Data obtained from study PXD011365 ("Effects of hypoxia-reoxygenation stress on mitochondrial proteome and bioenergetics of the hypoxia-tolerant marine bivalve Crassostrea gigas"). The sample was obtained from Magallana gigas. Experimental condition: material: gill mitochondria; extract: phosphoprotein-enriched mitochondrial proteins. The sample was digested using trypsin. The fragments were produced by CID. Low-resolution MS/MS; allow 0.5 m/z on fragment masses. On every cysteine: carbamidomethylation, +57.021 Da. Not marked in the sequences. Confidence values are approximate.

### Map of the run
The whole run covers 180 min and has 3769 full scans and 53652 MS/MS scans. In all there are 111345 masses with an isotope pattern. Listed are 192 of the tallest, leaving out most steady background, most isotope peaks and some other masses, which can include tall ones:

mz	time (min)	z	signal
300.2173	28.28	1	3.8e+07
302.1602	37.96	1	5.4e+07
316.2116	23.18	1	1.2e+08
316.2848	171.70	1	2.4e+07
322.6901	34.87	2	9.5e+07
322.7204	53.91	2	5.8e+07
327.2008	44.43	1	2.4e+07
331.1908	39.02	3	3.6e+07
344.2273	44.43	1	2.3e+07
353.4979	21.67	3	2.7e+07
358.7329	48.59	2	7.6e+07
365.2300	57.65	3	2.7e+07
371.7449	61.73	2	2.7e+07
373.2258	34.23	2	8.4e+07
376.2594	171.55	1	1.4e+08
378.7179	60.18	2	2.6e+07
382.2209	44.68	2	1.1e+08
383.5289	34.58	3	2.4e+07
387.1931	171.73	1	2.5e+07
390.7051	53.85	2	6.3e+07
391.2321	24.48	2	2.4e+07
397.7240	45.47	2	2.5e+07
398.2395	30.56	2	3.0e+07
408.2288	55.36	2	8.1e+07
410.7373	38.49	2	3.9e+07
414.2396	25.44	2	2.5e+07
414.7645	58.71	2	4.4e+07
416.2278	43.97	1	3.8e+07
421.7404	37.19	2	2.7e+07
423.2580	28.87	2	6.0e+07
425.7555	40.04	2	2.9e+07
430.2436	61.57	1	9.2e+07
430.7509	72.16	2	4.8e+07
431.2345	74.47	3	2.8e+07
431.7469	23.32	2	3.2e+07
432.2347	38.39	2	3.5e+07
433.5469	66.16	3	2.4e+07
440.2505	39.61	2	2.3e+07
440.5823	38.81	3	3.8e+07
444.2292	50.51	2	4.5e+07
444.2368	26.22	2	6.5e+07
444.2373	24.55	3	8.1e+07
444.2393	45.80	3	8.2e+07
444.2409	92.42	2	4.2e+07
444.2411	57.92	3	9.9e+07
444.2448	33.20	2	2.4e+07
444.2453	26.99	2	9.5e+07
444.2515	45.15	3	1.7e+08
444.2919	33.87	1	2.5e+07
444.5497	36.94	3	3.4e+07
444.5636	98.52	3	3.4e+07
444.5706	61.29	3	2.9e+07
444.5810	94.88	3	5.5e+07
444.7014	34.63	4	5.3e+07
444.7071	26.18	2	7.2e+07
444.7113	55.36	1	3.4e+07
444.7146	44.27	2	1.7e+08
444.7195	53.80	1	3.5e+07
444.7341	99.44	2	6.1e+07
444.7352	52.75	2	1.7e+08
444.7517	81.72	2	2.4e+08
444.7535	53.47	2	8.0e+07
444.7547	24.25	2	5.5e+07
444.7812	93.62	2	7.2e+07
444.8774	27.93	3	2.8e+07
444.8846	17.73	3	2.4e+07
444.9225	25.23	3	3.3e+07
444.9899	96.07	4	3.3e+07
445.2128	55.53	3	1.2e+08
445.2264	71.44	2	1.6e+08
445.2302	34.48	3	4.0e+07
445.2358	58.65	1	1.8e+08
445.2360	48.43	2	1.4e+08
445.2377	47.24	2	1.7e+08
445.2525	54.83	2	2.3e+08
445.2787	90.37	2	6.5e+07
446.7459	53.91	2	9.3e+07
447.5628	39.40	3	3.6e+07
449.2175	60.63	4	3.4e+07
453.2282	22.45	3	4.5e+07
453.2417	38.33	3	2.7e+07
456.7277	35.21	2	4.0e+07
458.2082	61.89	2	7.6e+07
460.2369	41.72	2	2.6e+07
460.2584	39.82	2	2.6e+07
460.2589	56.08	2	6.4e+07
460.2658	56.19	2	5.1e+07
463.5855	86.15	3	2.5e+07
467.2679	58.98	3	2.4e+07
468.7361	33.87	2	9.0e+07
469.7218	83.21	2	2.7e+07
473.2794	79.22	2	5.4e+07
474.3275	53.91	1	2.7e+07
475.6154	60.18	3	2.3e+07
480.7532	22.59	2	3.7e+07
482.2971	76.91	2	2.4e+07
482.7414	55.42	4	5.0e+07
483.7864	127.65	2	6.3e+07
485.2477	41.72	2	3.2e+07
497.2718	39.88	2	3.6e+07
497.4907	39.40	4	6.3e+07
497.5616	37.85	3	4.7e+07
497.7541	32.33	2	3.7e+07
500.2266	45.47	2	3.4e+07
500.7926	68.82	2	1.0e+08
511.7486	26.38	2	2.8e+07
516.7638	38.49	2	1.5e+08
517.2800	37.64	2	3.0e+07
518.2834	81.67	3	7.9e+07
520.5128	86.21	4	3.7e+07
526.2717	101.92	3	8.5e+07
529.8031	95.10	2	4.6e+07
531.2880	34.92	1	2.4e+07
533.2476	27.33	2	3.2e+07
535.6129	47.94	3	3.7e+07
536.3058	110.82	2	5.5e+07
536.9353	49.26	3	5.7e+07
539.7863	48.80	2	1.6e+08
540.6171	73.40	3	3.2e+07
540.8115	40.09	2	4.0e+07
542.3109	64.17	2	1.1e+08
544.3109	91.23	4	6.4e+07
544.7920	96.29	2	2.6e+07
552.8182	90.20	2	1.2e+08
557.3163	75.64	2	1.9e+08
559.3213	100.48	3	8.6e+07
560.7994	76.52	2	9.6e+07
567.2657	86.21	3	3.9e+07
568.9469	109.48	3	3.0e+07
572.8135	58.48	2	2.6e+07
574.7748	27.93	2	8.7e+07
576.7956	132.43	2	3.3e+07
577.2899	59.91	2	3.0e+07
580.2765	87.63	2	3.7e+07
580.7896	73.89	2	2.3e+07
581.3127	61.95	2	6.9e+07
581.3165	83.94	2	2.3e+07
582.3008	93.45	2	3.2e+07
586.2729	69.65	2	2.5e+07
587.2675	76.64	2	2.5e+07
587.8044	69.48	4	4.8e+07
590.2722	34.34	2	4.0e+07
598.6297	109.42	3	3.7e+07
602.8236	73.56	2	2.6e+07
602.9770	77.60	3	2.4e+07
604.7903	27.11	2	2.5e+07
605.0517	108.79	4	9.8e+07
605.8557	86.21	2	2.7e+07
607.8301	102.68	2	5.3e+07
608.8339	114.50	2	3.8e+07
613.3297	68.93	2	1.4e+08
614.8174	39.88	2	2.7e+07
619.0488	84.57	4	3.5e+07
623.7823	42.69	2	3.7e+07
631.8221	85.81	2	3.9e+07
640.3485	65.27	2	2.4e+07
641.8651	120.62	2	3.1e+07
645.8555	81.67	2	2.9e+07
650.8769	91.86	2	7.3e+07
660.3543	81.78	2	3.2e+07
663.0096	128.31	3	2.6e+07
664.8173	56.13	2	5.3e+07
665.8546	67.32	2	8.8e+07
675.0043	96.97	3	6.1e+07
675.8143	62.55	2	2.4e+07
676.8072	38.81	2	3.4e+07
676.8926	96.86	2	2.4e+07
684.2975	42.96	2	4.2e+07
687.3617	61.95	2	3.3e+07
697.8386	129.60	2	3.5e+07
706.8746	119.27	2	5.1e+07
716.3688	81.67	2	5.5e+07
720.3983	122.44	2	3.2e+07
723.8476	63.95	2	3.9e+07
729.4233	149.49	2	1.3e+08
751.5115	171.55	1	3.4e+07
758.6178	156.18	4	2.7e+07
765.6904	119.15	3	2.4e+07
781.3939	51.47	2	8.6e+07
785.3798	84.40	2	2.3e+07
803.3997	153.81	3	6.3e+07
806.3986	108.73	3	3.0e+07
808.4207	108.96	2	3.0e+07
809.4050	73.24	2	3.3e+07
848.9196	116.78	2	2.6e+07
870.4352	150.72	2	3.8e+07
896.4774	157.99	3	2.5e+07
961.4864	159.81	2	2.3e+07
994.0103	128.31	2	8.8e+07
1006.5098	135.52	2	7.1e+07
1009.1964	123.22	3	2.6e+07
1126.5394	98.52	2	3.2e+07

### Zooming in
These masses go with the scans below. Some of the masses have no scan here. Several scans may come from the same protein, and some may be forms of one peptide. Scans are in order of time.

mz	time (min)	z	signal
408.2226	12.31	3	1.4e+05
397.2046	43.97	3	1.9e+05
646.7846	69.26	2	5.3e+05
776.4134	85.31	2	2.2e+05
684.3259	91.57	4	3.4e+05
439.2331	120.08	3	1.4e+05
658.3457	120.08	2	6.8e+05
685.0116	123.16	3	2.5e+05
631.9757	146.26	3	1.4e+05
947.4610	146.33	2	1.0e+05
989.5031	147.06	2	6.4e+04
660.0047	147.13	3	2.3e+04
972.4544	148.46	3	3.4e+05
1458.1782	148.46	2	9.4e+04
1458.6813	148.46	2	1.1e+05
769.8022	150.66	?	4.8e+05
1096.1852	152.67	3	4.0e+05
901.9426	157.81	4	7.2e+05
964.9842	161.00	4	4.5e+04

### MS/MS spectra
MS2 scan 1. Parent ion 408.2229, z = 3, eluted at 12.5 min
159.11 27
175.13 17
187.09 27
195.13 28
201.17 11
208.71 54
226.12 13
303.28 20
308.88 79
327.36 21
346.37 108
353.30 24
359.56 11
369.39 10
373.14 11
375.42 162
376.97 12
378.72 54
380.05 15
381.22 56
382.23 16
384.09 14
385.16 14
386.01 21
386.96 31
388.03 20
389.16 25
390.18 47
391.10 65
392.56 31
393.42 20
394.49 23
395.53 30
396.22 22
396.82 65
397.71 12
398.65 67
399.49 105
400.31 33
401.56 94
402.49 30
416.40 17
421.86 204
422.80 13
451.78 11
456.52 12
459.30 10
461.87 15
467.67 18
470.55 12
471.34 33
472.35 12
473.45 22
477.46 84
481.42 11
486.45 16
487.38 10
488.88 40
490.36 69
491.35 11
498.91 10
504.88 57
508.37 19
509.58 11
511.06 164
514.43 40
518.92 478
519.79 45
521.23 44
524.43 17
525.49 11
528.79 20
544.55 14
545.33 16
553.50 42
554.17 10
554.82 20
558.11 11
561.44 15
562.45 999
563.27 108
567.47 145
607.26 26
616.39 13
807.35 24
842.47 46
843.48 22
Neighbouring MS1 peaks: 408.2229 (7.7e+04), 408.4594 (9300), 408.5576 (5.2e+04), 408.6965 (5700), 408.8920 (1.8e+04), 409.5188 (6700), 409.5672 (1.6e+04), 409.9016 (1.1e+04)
Potential peptides:
1. VSGHPEAEIKR: 0.99
Source protein: Cytochrome c oxidase subunit 6A1, mitochondrial (CGI_10008574, K1QFF1, Magallana gigas)
Fragment matches: 303.28 [y2+]; 308.88 [y5++]; 842.47 [y7+]; 421.86 [y7++]; 490.36 [y8++]; 518.92 [y9++]; 346.37 [y9+++]; 562.45 [y10++]; 375.42 [y10+++]; 187.09 [b2+]; 381.22 [b4+]; 607.26 [b6+]; 807.35 [b8+]; 159.11 [a2+]; 382.23 [b4+ 13C]; 843.48 [y7+ 13C]

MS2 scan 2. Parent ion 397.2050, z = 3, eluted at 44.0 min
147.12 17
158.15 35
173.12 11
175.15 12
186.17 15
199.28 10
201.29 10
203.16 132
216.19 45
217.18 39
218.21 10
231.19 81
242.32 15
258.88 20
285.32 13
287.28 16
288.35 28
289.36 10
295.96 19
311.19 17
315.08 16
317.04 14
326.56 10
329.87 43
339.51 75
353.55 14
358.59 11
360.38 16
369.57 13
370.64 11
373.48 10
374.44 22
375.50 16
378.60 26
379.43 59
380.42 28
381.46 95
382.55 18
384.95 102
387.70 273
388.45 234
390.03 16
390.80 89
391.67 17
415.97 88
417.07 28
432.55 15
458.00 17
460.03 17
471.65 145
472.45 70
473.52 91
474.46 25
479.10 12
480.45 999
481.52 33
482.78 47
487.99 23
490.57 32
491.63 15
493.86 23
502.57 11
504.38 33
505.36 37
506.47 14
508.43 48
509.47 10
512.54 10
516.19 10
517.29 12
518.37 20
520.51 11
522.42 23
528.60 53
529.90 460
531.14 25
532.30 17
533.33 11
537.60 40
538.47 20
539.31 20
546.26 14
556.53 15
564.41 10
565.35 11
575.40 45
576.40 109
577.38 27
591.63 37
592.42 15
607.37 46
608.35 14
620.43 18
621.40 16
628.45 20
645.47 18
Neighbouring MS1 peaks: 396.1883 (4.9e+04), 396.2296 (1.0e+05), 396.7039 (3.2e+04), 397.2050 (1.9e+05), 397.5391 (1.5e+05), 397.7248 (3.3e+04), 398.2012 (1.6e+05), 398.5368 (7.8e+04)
Potential peptides:
1. MVEGDLDRVR: 0.80
Source protein: Catenin alpha-2 (CGI_10024442, K1QV87, Magallana gigas), if the peptide is right
Fragment matches: 329.87 [y5++]; 387.70 [y6++]; 415.97 [y7++]; 480.45 [y8++]; 529.90 [y9++]; 231.19 [b2+]; 508.43 [b9++]; 203.16 [a2+]

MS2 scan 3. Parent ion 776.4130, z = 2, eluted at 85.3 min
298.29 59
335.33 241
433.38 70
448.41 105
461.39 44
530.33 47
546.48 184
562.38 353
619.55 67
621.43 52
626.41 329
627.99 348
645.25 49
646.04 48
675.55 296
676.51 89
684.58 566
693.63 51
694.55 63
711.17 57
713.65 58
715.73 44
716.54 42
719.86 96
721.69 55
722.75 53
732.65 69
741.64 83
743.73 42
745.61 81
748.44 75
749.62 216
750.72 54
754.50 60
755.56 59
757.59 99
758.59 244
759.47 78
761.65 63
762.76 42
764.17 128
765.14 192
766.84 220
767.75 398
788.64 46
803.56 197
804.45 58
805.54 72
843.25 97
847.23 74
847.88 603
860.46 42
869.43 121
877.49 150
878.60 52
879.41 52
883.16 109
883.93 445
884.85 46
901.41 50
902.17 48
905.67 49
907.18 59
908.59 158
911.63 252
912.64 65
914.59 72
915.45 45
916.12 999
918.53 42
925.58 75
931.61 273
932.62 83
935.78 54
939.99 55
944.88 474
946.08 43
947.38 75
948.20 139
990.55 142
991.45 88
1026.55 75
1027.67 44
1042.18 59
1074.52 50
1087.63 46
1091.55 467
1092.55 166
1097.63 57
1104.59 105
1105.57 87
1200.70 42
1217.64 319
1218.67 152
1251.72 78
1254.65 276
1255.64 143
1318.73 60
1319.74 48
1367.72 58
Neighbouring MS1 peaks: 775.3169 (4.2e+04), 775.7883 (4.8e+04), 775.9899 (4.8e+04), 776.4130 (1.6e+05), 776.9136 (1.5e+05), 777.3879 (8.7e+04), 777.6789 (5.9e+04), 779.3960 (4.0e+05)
Potential peptides:
1. IALYCQQLNITSK: 0.99
Source protein: Catenin alpha-2 (CGI_10024442, K1QV87, Magallana gigas)
Fragment matches: 335.33 [y3+]; 448.41 [y4+]; 562.38 [y5+]; 675.55 [y6+]; 803.56 [y7+]; 931.61 [y8+]; 1091.55 [y9+]; 546.48 [y9++]; 1254.65 [y10+]; 627.99 [y10++]; 1367.72 [y11+]; 684.58 [y11++]; 719.86 [y12++]; 298.29 [b3+]; 461.39 [b4+]; 621.43 [b5+]; 749.62 [b6+]; 877.49 [b7+]; 990.55 [b8+]; 1104.59 [b9+]; 1217.64 [b10+]; 1318.73 [b11+]; 914.59 [y8-NH3+]; 1074.52 [y9-NH3+]; 860.46 [b7-NH3+]; 1087.63 [b9-NH3+]; 1200.70 [b10-NH3+]; 433.38 [a4+]; 767.75 [parent-H2O++]; 676.51 [y6+ 13C]; 750.72 [b6+ 13C]; 804.45 [y7+ 13C]; 878.60 [b7+ 13C]; 915.45 [y8-NH3+ 13C]; 932.62 [y8+ 13C]; 991.45 [b8+ 13C]; 1092.55 [y9+ 13C]; 1105.57 [b9+ 13C]; 1218.67 [b10+ 13C]; 1255.64 [y10+ 13C]; 1319.74 [b11+ 13C]

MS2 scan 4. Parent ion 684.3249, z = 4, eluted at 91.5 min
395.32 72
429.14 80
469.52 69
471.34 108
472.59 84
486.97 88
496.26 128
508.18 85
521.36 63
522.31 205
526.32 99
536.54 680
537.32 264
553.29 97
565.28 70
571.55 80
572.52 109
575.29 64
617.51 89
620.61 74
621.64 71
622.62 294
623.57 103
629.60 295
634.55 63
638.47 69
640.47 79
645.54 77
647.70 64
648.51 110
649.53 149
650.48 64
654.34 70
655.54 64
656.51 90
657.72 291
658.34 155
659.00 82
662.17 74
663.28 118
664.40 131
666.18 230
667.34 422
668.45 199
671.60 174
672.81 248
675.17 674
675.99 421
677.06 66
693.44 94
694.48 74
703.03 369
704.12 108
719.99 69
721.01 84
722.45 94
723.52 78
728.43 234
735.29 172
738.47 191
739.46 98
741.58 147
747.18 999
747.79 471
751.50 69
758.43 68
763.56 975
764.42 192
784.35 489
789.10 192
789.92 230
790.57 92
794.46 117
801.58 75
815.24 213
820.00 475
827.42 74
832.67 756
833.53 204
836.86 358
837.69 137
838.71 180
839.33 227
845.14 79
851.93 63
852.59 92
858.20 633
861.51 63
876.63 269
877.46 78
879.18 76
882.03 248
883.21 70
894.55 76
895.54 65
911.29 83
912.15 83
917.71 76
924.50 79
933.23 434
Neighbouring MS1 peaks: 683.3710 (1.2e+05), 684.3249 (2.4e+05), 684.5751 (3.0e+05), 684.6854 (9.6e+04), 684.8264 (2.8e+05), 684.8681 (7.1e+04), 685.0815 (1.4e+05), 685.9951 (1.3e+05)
Potential peptides:
1. YGFQGPNHAVSTACTTGLHAVGDAFR: 0.99
Source protein: 3-oxoacyl-[acyl-carrier-protein] synthase (A0A8W8JQ21, Magallana gigas)
Fragment matches: 508.18 [y4+]; 565.28 [y5+]; 664.40 [y6+]; 735.29 [y7+]; 703.03 [y13++]; 738.47 [y14++]; 789.10 [y15++]; 832.67 [y16++]; 882.03 [y17++]; 747.18 [y22+++]; 496.26 [b4+]; 553.29 [b5+]; 536.54 [b10++]; 667.34 [b19+++]

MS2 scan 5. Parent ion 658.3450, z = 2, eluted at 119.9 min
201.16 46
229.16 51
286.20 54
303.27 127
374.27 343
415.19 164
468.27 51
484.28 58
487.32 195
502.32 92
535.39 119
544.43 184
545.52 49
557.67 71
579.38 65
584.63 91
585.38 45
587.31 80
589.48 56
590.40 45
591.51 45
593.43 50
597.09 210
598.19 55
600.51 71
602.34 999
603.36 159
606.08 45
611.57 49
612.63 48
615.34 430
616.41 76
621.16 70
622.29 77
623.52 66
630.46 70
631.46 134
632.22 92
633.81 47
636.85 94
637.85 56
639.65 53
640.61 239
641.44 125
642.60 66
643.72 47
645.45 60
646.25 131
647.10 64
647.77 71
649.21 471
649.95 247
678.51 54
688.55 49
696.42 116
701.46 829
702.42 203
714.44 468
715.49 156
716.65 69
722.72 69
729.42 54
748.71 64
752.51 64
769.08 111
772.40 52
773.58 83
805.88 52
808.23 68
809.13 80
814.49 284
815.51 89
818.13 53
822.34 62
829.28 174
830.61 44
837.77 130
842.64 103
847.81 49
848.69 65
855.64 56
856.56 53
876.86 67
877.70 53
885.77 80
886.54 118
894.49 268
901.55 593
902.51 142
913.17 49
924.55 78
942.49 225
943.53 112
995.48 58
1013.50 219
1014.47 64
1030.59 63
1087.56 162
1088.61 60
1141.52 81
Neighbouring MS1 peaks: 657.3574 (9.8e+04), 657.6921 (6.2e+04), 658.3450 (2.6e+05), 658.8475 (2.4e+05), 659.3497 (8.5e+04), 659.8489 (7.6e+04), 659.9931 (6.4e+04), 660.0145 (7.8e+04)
Potential peptides:
1. DLGESLVDLAQR: 0.99
Source protein: Catenin alpha-2 (CGI_10024442, K1QV87, Magallana gigas)
Fragment matches: 303.27 [y2+]; 374.27 [y3+]; 487.32 [y4+]; 602.34 [y5+]; 701.46 [y6+]; 814.49 [y7+]; 901.55 [y8+]; 1030.59 [y9+]; 1087.56 [y10+]; 544.43 [y10++]; 229.16 [b2+]; 415.19 [b4+]; 502.32 [b5+]; 615.34 [b6+]; 714.44 [b7+]; 829.28 [b8+]; 942.49 [b9+]; 1013.50 [b10+]; 1141.52 [b11+]; 585.38 [y5-NH3+]; 484.28 [b5-H2O+]; 696.42 [b7-H2O+]; 924.55 [b9-H2O+]; 995.48 [b10-H2O+]; 201.16 [a2+]; 587.31 [a6+]; 649.21 [parent-H2O++]; 603.36 [y5+ 13C]; 616.41 [b6+ 13C]; 702.42 [y6+ 13C]; 715.49 [b7+ 13C]; 815.51 [y7+ 13C]; 902.51 [y8+ 13C]; 943.53 [b9+ 13C]; 1014.47 [b10+ 13C]; 1088.61 [y10+ 13C]

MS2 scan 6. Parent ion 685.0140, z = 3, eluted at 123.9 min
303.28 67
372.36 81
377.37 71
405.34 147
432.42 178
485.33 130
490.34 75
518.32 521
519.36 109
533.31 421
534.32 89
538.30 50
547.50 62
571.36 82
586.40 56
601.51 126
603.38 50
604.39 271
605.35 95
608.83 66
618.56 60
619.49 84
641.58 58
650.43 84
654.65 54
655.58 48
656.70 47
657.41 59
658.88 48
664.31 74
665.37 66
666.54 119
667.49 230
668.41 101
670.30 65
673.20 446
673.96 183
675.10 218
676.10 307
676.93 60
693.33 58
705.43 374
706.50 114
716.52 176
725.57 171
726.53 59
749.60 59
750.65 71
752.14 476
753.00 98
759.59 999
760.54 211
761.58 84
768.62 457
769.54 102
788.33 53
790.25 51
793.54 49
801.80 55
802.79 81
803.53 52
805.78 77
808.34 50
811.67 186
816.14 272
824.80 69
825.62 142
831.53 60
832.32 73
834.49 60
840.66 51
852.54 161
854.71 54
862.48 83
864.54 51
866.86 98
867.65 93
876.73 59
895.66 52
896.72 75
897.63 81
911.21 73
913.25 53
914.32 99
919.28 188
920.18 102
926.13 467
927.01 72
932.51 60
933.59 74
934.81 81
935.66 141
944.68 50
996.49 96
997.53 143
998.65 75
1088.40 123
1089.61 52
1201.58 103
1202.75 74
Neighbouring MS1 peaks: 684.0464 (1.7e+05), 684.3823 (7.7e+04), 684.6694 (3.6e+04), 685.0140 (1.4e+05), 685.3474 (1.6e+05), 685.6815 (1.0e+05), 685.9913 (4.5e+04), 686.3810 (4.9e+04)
Potential peptides:
1. IAGYIPEGATDLFTATEQR: 0.99
Source protein: 3-oxoacyl-[acyl-carrier-protein] synthase (A0A8W8JQ21, Magallana gigas)
Fragment matches: 303.28 [y2+]; 432.42 [y3+]; 533.31 [y4+]; 604.39 [y5+]; 705.43 [y6+]; 852.54 [y7+]; 768.62 [y14++]; 405.34 [b4+]; 518.32 [b5+]; 1201.58 [b12+]; 601.51 [b12++]; 675.10 [b13++]; 725.57 [b14++]; 811.67 [b16++]; 586.40 [y5-H2O+]; 834.49 [y7-H2O+]; 759.59 [y14-H2O++]; 816.14 [y15-H2O++]; 897.63 [y16-H2O++]; 926.13 [y17-H2O++]; 752.14 [b15-H2O++]; 716.52 [a7+ or b14-H2O++]; 519.36 [b5+ 13C]; 534.32 [y4+ 13C]; 605.35 [y5+ 13C]; 706.50 [y6+ 13C]; 1202.75 [b12+ 13C]

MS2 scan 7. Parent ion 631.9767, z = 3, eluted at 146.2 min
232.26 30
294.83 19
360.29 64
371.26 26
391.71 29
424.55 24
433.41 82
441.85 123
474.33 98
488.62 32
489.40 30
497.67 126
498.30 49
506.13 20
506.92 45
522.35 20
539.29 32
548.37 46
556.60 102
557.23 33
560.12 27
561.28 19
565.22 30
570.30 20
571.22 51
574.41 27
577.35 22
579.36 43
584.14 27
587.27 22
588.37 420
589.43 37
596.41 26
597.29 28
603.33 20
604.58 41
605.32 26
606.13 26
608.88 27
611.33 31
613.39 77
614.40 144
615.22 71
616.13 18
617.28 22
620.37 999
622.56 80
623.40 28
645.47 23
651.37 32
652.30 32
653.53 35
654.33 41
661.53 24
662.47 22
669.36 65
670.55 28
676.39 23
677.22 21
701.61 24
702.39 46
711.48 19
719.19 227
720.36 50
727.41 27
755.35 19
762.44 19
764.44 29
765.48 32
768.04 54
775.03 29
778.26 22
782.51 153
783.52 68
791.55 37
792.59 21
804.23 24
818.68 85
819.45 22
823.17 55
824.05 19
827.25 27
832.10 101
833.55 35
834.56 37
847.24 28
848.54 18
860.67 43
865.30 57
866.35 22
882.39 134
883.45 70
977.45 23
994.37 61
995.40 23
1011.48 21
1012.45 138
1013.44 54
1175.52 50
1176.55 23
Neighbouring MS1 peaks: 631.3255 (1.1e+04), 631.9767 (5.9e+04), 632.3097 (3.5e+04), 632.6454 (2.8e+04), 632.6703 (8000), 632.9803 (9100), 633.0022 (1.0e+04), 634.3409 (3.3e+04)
Potential peptides:
1. QALQDLLTEYMNNQGR: 0.99
Source protein: Catenin alpha-2 (CGI_10024442, K1QV87, Magallana gigas)
Fragment matches: 232.26 [y2+]; 474.33 [y4+]; 719.19 [y6+]; 882.39 [y7+]; 441.85 [y7++]; 1011.48 [y8+]; 669.36 [b6+]; 782.51 [b7+]; 1012.45 [b9+]; 1175.52 [b10+]; 832.10 [b14++]; 433.41 [b8-H2O++]; 556.60 [y9++ or b5+]; 588.37 [y5+ or b10++]; 670.55 [b6+ 13C]; 720.36 [y6+ 13C]; 783.52 [b7+ 13C]; 1013.44 [b9+ 13C]; 1176.55 [b10+ 13C]

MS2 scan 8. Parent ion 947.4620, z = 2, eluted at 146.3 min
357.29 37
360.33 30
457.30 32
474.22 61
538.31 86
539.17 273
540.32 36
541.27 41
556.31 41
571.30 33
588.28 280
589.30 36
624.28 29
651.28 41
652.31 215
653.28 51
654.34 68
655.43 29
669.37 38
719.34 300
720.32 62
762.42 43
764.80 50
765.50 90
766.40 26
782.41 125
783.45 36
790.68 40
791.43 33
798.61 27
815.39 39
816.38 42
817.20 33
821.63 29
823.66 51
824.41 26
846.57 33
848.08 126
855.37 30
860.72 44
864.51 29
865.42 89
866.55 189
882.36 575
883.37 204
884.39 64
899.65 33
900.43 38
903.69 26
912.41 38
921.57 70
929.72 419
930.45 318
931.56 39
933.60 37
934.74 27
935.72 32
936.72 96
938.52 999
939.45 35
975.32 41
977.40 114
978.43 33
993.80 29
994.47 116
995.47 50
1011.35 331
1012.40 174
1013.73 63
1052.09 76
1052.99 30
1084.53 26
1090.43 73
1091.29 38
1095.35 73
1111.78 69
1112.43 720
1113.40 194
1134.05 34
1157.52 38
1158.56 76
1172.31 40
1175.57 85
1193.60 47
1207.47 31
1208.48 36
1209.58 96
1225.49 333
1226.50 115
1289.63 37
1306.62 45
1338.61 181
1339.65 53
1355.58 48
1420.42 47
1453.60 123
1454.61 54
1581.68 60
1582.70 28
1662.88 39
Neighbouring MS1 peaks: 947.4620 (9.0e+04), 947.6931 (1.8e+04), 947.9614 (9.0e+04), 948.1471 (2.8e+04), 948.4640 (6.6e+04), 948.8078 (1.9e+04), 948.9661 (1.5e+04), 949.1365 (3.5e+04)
The same neutral mass as scan 7, at another charge and at about the same time. Recurring here: scan 7's b6+, b7+, b10+, y4+, y6+, y7+ and y8+.
Potential peptides:
1. QALQDLLTEYMNNQGR: 0.99
Source protein: Catenin alpha-2 (CGI_10024442, K1QV87, Magallana gigas)
Fragment matches: 474.22 [y4+]; 588.28 [y5+]; 719.34 [y6+]; 882.36 [y7+]; 1011.35 [y8+]; 1112.43 [y9+]; 1225.49 [y10+]; 1338.61 [y11+]; 1453.60 [y12+]; 1581.68 [y13+]; 848.08 [y14++]; 556.31 [b5+]; 669.37 [b6+]; 782.41 [b7+]; 1175.57 [b10+]; 1306.62 [b11+]; 1662.88 [b14+]; 571.30 [y5-NH3+]; 1207.47 [y10-H2O+]; 1208.48 [y10-NH3+]; 538.31 [b5-H2O+]; 539.17 [b5-NH3+]; 651.28 [b6-H2O+]; 652.31 [b6-NH3+]; 765.50 [b7-NH3+]; 865.42 [b8-H2O+]; 866.55 [b8-NH3+]; 994.47 [b9-H2O+]; 1157.52 [b10-H2O+]; 1158.56 [b10-NH3+]; 1289.63 [b11-NH3+]; 938.52 [parent-H2O++]; 540.32 [b5-NH3+ 13C]; 589.30 [y5+ 13C]; 653.28 [b6-NH3+ 13C]; 720.32 [y6+ 13C]; 766.40 [b7-NH3+ 13C]; 783.45 [b7+ 13C]; 1113.40 [y9+ 13C]; 1226.50 [y10+ 13C]; 1339.65 [y11+ 13C]; 1454.61 [y12+ 13C]; 1582.70 [y13+ 13C]

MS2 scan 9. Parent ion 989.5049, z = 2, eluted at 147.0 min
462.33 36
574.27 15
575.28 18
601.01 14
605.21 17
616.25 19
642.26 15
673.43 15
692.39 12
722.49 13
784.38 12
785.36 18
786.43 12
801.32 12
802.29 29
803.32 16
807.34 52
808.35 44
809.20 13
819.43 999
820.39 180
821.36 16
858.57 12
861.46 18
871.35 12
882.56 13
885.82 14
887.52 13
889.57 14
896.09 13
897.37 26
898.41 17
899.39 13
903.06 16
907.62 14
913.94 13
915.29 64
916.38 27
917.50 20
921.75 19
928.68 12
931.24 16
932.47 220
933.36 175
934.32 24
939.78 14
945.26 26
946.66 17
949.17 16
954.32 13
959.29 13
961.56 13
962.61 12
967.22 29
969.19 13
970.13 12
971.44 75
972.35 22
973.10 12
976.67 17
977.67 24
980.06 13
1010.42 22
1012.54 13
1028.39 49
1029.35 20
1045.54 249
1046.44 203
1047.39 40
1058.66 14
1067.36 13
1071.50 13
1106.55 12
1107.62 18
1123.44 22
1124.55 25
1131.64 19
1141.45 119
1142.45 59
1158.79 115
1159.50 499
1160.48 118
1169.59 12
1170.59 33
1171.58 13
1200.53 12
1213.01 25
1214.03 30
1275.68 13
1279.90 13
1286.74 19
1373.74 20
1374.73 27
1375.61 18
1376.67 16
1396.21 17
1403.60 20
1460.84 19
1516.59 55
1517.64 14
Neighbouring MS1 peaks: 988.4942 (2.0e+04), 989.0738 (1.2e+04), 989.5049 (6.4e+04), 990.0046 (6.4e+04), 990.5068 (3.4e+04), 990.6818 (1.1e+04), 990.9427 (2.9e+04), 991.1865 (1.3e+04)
Potential peptides:
1. SGEEDSSQILIPFISEVK: 0.99
Source protein: Phosphofurin acidic cluster sorting protein 2 (A0A8W8IEZ0, Magallana gigas)
Fragment matches: 462.33 [y4+]; 819.43 [y7+]; 932.47 [y8+]; 1045.54 [y9+]; 1158.79 [y10+]; 1373.74 [y12+]; 1159.50 [b11+]; 1403.60 [b13+]; 1516.59 [b14+]; 802.29 [b8-H2O+]; 915.29 [b9-H2O+]; 1028.39 [b10-H2O+]; 1141.45 [b11-H2O+]; 1160.48 [b11+ 13C]; 1517.64 [b14+ 13C]

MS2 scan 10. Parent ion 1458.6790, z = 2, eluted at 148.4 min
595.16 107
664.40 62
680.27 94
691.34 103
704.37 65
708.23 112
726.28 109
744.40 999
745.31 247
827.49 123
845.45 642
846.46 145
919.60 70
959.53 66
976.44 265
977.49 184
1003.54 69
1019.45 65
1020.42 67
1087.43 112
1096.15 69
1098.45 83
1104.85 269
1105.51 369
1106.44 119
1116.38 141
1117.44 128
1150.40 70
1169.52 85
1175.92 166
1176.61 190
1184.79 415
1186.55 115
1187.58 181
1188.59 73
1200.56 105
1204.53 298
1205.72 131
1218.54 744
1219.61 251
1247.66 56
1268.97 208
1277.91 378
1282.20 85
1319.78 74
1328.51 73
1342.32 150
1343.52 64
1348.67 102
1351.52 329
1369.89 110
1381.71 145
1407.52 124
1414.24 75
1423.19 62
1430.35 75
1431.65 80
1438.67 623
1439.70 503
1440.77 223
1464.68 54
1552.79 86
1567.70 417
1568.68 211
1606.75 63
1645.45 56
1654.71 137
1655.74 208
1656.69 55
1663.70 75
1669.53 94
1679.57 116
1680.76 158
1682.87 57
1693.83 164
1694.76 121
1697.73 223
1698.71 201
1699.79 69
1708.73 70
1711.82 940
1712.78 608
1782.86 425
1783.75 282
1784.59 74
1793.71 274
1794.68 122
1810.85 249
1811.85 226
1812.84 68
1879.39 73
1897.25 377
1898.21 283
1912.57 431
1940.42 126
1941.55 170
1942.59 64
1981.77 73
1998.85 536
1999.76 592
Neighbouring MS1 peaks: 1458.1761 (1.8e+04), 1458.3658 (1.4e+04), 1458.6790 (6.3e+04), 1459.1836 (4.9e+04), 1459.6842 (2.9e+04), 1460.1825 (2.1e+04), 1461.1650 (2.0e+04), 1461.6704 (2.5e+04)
Potential peptides:
1. TLFWCPITNAGSEGYLEMTPEEELK at M+1: 0.70
2. TLFWCPITN(deam)AGSEGYLEMTPEEELK: 0.25
Source protein: Cytochrome c oxidase subunit 6A1, mitochondrial (CGI_10008574, K1QFF1, Magallana gigas)
Fragment matches (top candidate): 744.40 [y6+]; 845.45 [y7+]; 976.44 [y8+]; 1105.51 [y9+]; 1218.54 [y10+]; 1381.71 [y11+]; 1438.67 [y12+]; 1567.70 [y13+]; 1654.71 [y14+]; 1711.82 [y15+]; 1782.86 [y16+]; 1184.79 [y21++]; 1277.91 [y22++]; 1351.52 [y23++]; 708.23 [b5+]; 1019.45 [b8+]; 1204.53 [b10+]; 1348.67 [b12+]; 1697.73 [b15+]; 1810.85 [b16+]; 726.28 [y6-H2O+]; 959.53 [y8-NH3+]; 1087.43 [y9-H2O+]; 1200.56 [y10-H2O+]; 1186.55 [b10-H2O+]; 1187.58 [b10-NH3+]; 1680.76 [b15-NH3+]; 680.27 [a5+]; 1176.61 [a10+]; 745.31 [y6+ 13C]; 846.46 [y7+ 13C]; 977.49 [y8+ 13C]; 1106.44 [y9+ 13C]; 1188.59 [b10-NH3+ 13C]; 1205.72 [b10+ 13C]; 1219.61 [y10+ 13C]; 1439.70 [y12+ 13C]; 1568.68 [y13+ 13C]; 1698.71 [b15+ 13C]; 1712.78 [y15+ 13C]; 1783.75 [y16+ 13C]; 1811.85 [b16+ 13C]

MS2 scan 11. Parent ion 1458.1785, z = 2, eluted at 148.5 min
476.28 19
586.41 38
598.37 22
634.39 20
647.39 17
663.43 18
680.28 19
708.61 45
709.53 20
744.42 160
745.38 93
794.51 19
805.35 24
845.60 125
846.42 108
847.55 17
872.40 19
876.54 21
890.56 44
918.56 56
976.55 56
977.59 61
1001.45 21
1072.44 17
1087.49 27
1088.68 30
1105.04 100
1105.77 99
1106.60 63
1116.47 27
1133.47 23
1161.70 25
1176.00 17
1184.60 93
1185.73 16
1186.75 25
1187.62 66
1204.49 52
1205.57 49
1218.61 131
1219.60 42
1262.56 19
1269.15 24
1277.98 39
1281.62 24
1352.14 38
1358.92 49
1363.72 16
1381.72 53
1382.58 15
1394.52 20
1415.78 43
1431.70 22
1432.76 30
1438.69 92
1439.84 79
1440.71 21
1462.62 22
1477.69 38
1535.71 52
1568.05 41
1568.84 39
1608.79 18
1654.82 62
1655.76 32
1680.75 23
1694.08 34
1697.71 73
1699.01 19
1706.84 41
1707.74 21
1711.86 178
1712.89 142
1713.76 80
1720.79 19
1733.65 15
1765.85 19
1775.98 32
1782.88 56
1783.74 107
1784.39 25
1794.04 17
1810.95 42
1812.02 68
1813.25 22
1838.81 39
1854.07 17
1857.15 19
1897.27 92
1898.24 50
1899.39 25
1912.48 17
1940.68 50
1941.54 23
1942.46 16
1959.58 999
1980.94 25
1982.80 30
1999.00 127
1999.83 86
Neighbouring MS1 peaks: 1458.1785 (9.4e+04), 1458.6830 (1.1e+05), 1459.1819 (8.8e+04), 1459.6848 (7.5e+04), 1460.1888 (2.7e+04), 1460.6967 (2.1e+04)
Potential peptides:
1. TLFWCPITNAGSEGYLEMTPEEELK: 0.99
Source protein: Cytochrome c oxidase subunit 6A1, mitochondrial (CGI_10008574, K1QFF1, Magallana gigas)
Fragment matches: 647.39 [y5+]; 744.42 [y6+]; 845.60 [y7+]; 976.55 [y8+]; 1218.61 [y10+]; 1381.72 [y11+]; 1438.69 [y12+]; 1654.82 [y14+]; 1711.86 [y15+]; 1184.60 [y21++]; 805.35 [b6+]; 918.56 [b7+]; 1133.47 [b9+]; 1204.49 [b10+]; 1477.69 [b13+]; 1697.71 [b15+]; 1810.95 [b16+]; 1087.49 [y9-H2O+]; 1980.94 [y18-NH3+]; 1186.75 [b10-H2O+]; 1187.62 [b10-NH3+]; 1680.75 [b15-NH3+]; 890.56 [a7+]; 745.38 [y6+ 13C]; 1205.57 [b10+ 13C]; 1219.60 [y10+ 13C]; 1382.58 [y11+ 13C]; 1439.84 [y12+ 13C]; 1655.76 [y14+ 13C]; 1712.89 [y15+ 13C]

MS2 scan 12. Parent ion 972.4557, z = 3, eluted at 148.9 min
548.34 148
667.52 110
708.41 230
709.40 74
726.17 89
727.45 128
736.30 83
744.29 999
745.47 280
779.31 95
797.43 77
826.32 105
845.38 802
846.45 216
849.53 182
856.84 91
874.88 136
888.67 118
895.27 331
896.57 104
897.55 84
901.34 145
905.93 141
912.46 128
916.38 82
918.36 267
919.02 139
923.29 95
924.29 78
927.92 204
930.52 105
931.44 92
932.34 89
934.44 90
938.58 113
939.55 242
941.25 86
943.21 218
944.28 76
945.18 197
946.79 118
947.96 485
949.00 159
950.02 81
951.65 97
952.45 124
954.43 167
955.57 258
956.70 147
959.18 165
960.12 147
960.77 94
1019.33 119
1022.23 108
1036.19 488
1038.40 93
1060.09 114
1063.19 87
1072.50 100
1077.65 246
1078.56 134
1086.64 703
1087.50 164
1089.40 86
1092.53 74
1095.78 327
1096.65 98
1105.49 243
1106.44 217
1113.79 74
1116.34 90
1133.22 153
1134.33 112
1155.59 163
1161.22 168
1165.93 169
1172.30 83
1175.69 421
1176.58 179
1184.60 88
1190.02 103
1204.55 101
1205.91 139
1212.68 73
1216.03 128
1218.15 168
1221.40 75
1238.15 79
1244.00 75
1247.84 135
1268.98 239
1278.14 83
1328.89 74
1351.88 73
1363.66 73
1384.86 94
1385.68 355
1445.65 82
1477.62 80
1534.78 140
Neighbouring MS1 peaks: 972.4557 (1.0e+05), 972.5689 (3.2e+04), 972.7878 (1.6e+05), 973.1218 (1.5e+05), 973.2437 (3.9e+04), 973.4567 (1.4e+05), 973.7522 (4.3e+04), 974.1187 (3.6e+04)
The same neutral mass as scan 11, at another charge and at about the same time. Shared peaks include scan 11's b7+, b10+, b13+, y6+, y7+ and y21++.
Potential peptides:
1. TLFWCPITNAGSEGYLEMTPEEELK: 0.99
Source protein: Cytochrome c oxidase subunit 6A1, mitochondrial (CGI_10008574, K1QFF1, Magallana gigas)
Fragment matches: 744.29 [y6+]; 845.38 [y7+]; 1105.49 [y9+]; 1184.60 [y21++]; 548.34 [b4+]; 708.41 [b5+]; 918.36 [b7+]; 1019.33 [b8+]; 1204.55 [b10+]; 1477.62 [b13+]; 1534.78 [b14+]; 849.53 [b15++]; 905.93 [b16++]; 1036.19 [b18++]; 1086.64 [b19++]; 1328.89 [b23++]; 1363.66 [y11-H2O+]; 1175.69 [y21-H2O++]; 709.40 [b5+ 13C]; 745.47 [y6+ 13C]; 846.45 [y7+ 13C]

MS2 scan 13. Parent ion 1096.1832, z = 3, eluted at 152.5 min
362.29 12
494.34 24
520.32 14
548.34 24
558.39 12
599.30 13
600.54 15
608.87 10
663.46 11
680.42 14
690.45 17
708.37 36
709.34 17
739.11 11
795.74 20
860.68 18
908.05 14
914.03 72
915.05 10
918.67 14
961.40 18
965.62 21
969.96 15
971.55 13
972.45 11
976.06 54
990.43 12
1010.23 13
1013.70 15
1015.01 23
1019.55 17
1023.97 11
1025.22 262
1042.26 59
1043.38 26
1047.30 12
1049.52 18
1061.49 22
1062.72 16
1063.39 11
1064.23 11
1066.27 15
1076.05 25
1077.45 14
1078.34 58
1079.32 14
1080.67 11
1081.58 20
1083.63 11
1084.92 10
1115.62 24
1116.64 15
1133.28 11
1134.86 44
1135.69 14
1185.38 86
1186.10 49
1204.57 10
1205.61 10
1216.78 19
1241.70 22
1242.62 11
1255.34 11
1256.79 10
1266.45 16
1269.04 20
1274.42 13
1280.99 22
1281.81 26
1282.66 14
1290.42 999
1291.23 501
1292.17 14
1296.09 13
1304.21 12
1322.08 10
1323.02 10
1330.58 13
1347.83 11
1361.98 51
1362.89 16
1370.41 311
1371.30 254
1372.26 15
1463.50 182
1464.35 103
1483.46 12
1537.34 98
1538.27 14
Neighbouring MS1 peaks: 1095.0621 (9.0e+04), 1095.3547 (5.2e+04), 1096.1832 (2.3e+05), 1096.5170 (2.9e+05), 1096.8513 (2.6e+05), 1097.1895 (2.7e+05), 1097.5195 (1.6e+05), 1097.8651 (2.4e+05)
Against scan 12, this peptide measures about 371.18 Da heavier. The peaks in common include scan 12's b4+ and b5+. Moved by the same mass, divided by the ion's charge: scan 12's y21++ to 1370.41 (y24++ here).
Potential peptides:
1. TLFWCPITNAGSEGYLEMTPEEELKWGK: 0.99
Source protein: Cytochrome c oxidase subunit 6A1, mitochondrial (CGI_10008574, K1QFF1, Magallana gigas)
Fragment matches: 795.74 [y13++]; 1042.26 [y18++]; 1185.38 [y21++]; 1241.70 [y22++]; 1290.42 [y23++]; 1370.41 [y24++]; 914.03 [y24+++]; 1463.50 [y25++]; 976.06 [y25+++]; 1025.22 [y26+++]; 548.34 [b4+]; 708.37 [b5+]; 709.34 [b5+ 13C]

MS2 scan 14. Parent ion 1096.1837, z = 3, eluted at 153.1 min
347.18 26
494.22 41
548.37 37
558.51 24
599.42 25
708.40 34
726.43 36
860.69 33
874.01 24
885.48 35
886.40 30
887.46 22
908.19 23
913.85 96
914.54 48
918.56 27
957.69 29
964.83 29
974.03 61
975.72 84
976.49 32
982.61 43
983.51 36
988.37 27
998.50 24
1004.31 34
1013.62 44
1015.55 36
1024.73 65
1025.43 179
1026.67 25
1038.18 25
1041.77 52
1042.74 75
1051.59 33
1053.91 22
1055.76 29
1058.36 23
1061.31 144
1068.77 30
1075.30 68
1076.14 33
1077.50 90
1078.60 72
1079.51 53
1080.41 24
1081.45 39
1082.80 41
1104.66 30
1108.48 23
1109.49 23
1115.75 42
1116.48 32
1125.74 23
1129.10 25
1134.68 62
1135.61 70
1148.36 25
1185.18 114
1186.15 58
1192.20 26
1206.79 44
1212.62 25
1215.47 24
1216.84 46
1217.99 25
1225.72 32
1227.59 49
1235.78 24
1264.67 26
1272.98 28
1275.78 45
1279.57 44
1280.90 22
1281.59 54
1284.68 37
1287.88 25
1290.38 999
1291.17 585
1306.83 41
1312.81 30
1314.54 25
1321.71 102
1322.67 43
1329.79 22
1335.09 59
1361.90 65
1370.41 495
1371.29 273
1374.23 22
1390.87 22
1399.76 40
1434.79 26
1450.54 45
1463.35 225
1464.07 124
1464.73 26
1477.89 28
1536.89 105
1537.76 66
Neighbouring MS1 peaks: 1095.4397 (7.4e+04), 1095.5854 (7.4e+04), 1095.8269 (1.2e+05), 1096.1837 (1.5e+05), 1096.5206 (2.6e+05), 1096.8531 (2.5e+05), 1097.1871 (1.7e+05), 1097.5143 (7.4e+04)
The same precursor as scan 13. The peaks in common include that scan's b4+, b5+, y21++, y23++, y24++, y24+++, y25++ and y25+++.
Potential peptides:
1. TLFWCPITNAGSEGYLEMTPEEELKWGK: 0.90
Source protein: Cytochrome c oxidase subunit 6A1, mitochondrial (CGI_10008574, K1QFF1, Magallana gigas)
Fragment matches: 1013.62 [y17++]; 1185.18 [y21++]; 1290.38 [y23++]; 1370.41 [y24++]; 913.85 [y24+++]; 1463.35 [y25++]; 975.72 [y25+++]; 1536.89 [y26++]; 548.37 [b4+]; 708.40 [b5+]; 918.56 [b7+]; 1077.50 [y19++ or b19-H2O++]

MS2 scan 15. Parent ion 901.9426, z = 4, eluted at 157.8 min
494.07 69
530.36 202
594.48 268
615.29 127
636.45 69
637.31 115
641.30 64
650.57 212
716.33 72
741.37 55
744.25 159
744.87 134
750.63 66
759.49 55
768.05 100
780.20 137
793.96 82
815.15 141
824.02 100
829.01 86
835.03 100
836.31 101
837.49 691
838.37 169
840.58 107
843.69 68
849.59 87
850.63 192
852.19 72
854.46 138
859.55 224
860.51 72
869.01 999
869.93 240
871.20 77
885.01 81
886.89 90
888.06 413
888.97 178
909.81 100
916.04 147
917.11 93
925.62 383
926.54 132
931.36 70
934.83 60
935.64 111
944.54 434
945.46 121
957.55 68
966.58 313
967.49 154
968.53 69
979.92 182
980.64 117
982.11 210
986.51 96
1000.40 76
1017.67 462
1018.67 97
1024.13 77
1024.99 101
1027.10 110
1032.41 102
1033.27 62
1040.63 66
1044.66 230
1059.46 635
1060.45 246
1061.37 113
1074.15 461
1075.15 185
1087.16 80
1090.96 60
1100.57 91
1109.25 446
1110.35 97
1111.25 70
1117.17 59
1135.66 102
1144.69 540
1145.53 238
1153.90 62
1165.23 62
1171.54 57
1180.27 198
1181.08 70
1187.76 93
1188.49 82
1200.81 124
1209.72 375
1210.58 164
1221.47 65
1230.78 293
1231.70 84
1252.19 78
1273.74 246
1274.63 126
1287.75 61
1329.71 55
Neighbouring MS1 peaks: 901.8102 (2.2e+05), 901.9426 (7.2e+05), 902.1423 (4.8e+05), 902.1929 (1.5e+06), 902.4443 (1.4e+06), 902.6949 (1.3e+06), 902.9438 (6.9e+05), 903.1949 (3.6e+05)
Potential peptides:
1. HLSEGIMYTLTAAEEALTDANWKPSTQEQLEK: 0.99
Source protein: 3-oxoacyl-[acyl-carrier-protein] synthase (A0A8W8JQ21, Magallana gigas)
Fragment matches: 1059.46 [y9+]; 1187.76 [y10+]; 594.48 [y10++]; 837.49 [y14++]; 888.06 [y15++]; 944.54 [y16++]; 979.92 [y17++]; 1044.66 [y18++]; 1109.25 [y19++]; 1144.69 [y20++]; 1180.27 [y21++]; 1230.78 [y22++]; 637.31 [b6+]; 931.36 [b8+]; 1032.41 [b9+]; 759.49 [b14++]; 824.02 [b15++]; 859.55 [b16++]; 916.04 [b17++]; 966.58 [b18++]; 1024.13 [b19++]; 1209.72 [b22++]; 1273.74 [b23++]; 1033.27 [b9+ 13C]; 1060.45 [y9+ 13C]

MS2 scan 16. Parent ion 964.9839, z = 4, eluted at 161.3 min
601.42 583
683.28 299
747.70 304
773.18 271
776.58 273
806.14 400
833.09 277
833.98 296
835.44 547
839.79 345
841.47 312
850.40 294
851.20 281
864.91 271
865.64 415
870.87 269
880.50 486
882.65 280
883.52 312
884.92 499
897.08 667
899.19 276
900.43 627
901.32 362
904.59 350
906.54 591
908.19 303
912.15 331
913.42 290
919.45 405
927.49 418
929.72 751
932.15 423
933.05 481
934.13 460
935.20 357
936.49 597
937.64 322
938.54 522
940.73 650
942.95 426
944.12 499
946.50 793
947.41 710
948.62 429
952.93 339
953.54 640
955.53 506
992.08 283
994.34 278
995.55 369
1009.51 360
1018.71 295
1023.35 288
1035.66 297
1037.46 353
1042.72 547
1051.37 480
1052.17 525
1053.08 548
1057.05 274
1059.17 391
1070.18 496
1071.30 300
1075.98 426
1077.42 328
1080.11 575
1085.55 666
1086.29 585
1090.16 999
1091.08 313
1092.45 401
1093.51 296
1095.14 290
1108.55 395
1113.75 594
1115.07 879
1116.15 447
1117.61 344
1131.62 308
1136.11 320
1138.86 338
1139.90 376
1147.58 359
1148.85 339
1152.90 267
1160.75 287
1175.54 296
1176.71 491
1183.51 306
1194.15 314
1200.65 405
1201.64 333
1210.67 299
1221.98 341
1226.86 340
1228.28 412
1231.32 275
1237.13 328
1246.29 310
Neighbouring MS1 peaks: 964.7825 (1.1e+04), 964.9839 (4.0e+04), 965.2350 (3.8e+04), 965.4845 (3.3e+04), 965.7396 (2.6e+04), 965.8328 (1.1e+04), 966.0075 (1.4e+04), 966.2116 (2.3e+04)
Potential peptides: unidentified

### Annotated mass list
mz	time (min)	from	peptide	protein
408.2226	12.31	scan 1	VSGHPEAEIKR	Cytochrome c oxidase subunit 6A1, mitochondrial (K1QFF1)
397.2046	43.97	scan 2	MVEGDLDRVR (uncertain)	Catenin alpha-2 (K1QV87), if the peptide is right
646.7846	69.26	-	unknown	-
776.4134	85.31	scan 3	IALYCQQLNITSK	Catenin alpha-2 (K1QV87)
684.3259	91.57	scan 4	YGFQGPNHAVSTACTTGLHAVGDAFR	3-oxoacyl-[acyl-carrier-protein] synthase (A0A8W8JQ21)
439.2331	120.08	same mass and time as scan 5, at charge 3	DLGESLVDLAQR	Catenin alpha-2 (K1QV87)
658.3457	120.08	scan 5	DLGESLVDLAQR	Catenin alpha-2 (K1QV87)
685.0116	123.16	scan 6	IAGYIPEGATDLFTATEQR	3-oxoacyl-[acyl-carrier-protein] synthase (A0A8W8JQ21)
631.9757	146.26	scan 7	QALQDLLTEYMNNQGR	Catenin alpha-2 (K1QV87)
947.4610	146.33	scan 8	QALQDLLTEYMNNQGR	Catenin alpha-2 (K1QV87)
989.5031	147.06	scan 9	SGEEDSSQILIPFISEVK	Phosphofurin acidic cluster sorting protein 2 (A0A8W8IEZ0)
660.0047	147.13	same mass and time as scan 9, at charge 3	SGEEDSSQILIPFISEVK	Phosphofurin acidic cluster sorting protein 2 (A0A8W8IEZ0)
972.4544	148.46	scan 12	TLFWCPITNAGSEGYLEMTPEEELK	Cytochrome c oxidase subunit 6A1, mitochondrial (K1QFF1)
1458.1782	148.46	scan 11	TLFWCPITNAGSEGYLEMTPEEELK	Cytochrome c oxidase subunit 6A1, mitochondrial (K1QFF1)
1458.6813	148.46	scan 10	TLFWCPITNAGSEGYLEMTPEEELK at M+1 (uncertain)	Cytochrome c oxidase subunit 6A1, mitochondrial (K1QFF1)
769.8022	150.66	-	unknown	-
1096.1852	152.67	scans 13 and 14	TLFWCPITNAGSEGYLEMTPEEELKWGK	Cytochrome c oxidase subunit 6A1, mitochondrial (K1QFF1)
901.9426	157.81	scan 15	HLSEGIMYTLTAAEEALTDANWKPSTQEQLEK	3-oxoacyl-[acyl-carrier-protein] synthase (A0A8W8JQ21)
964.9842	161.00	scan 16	unknown	-

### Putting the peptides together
- Scans 1, 10, 11, 12, 13 and 14: 3 peptides of Cytochrome c oxidase subunit 6A1, mitochondrial (CGI_10008574, K1QFF1, Magallana gigas). These scans cover residues 35-45 and 98-125 of its 130 residues.
- Scans 3, 5, 7 and 8: 3 peptides of Catenin alpha-2 (CGI_10024442, K1QV87, Magallana gigas). These scans cover residues 179-190, 340-355 and 779-791 of its 945 residues. Scan 2 may belong here too.
- Scans 4, 6 and 15: 3 peptides of 3-oxoacyl-[acyl-carrier-protein] synthase (A0A8W8JQ21, Magallana gigas). These scans cover residues 59-109 and 160-185 of its 428 residues.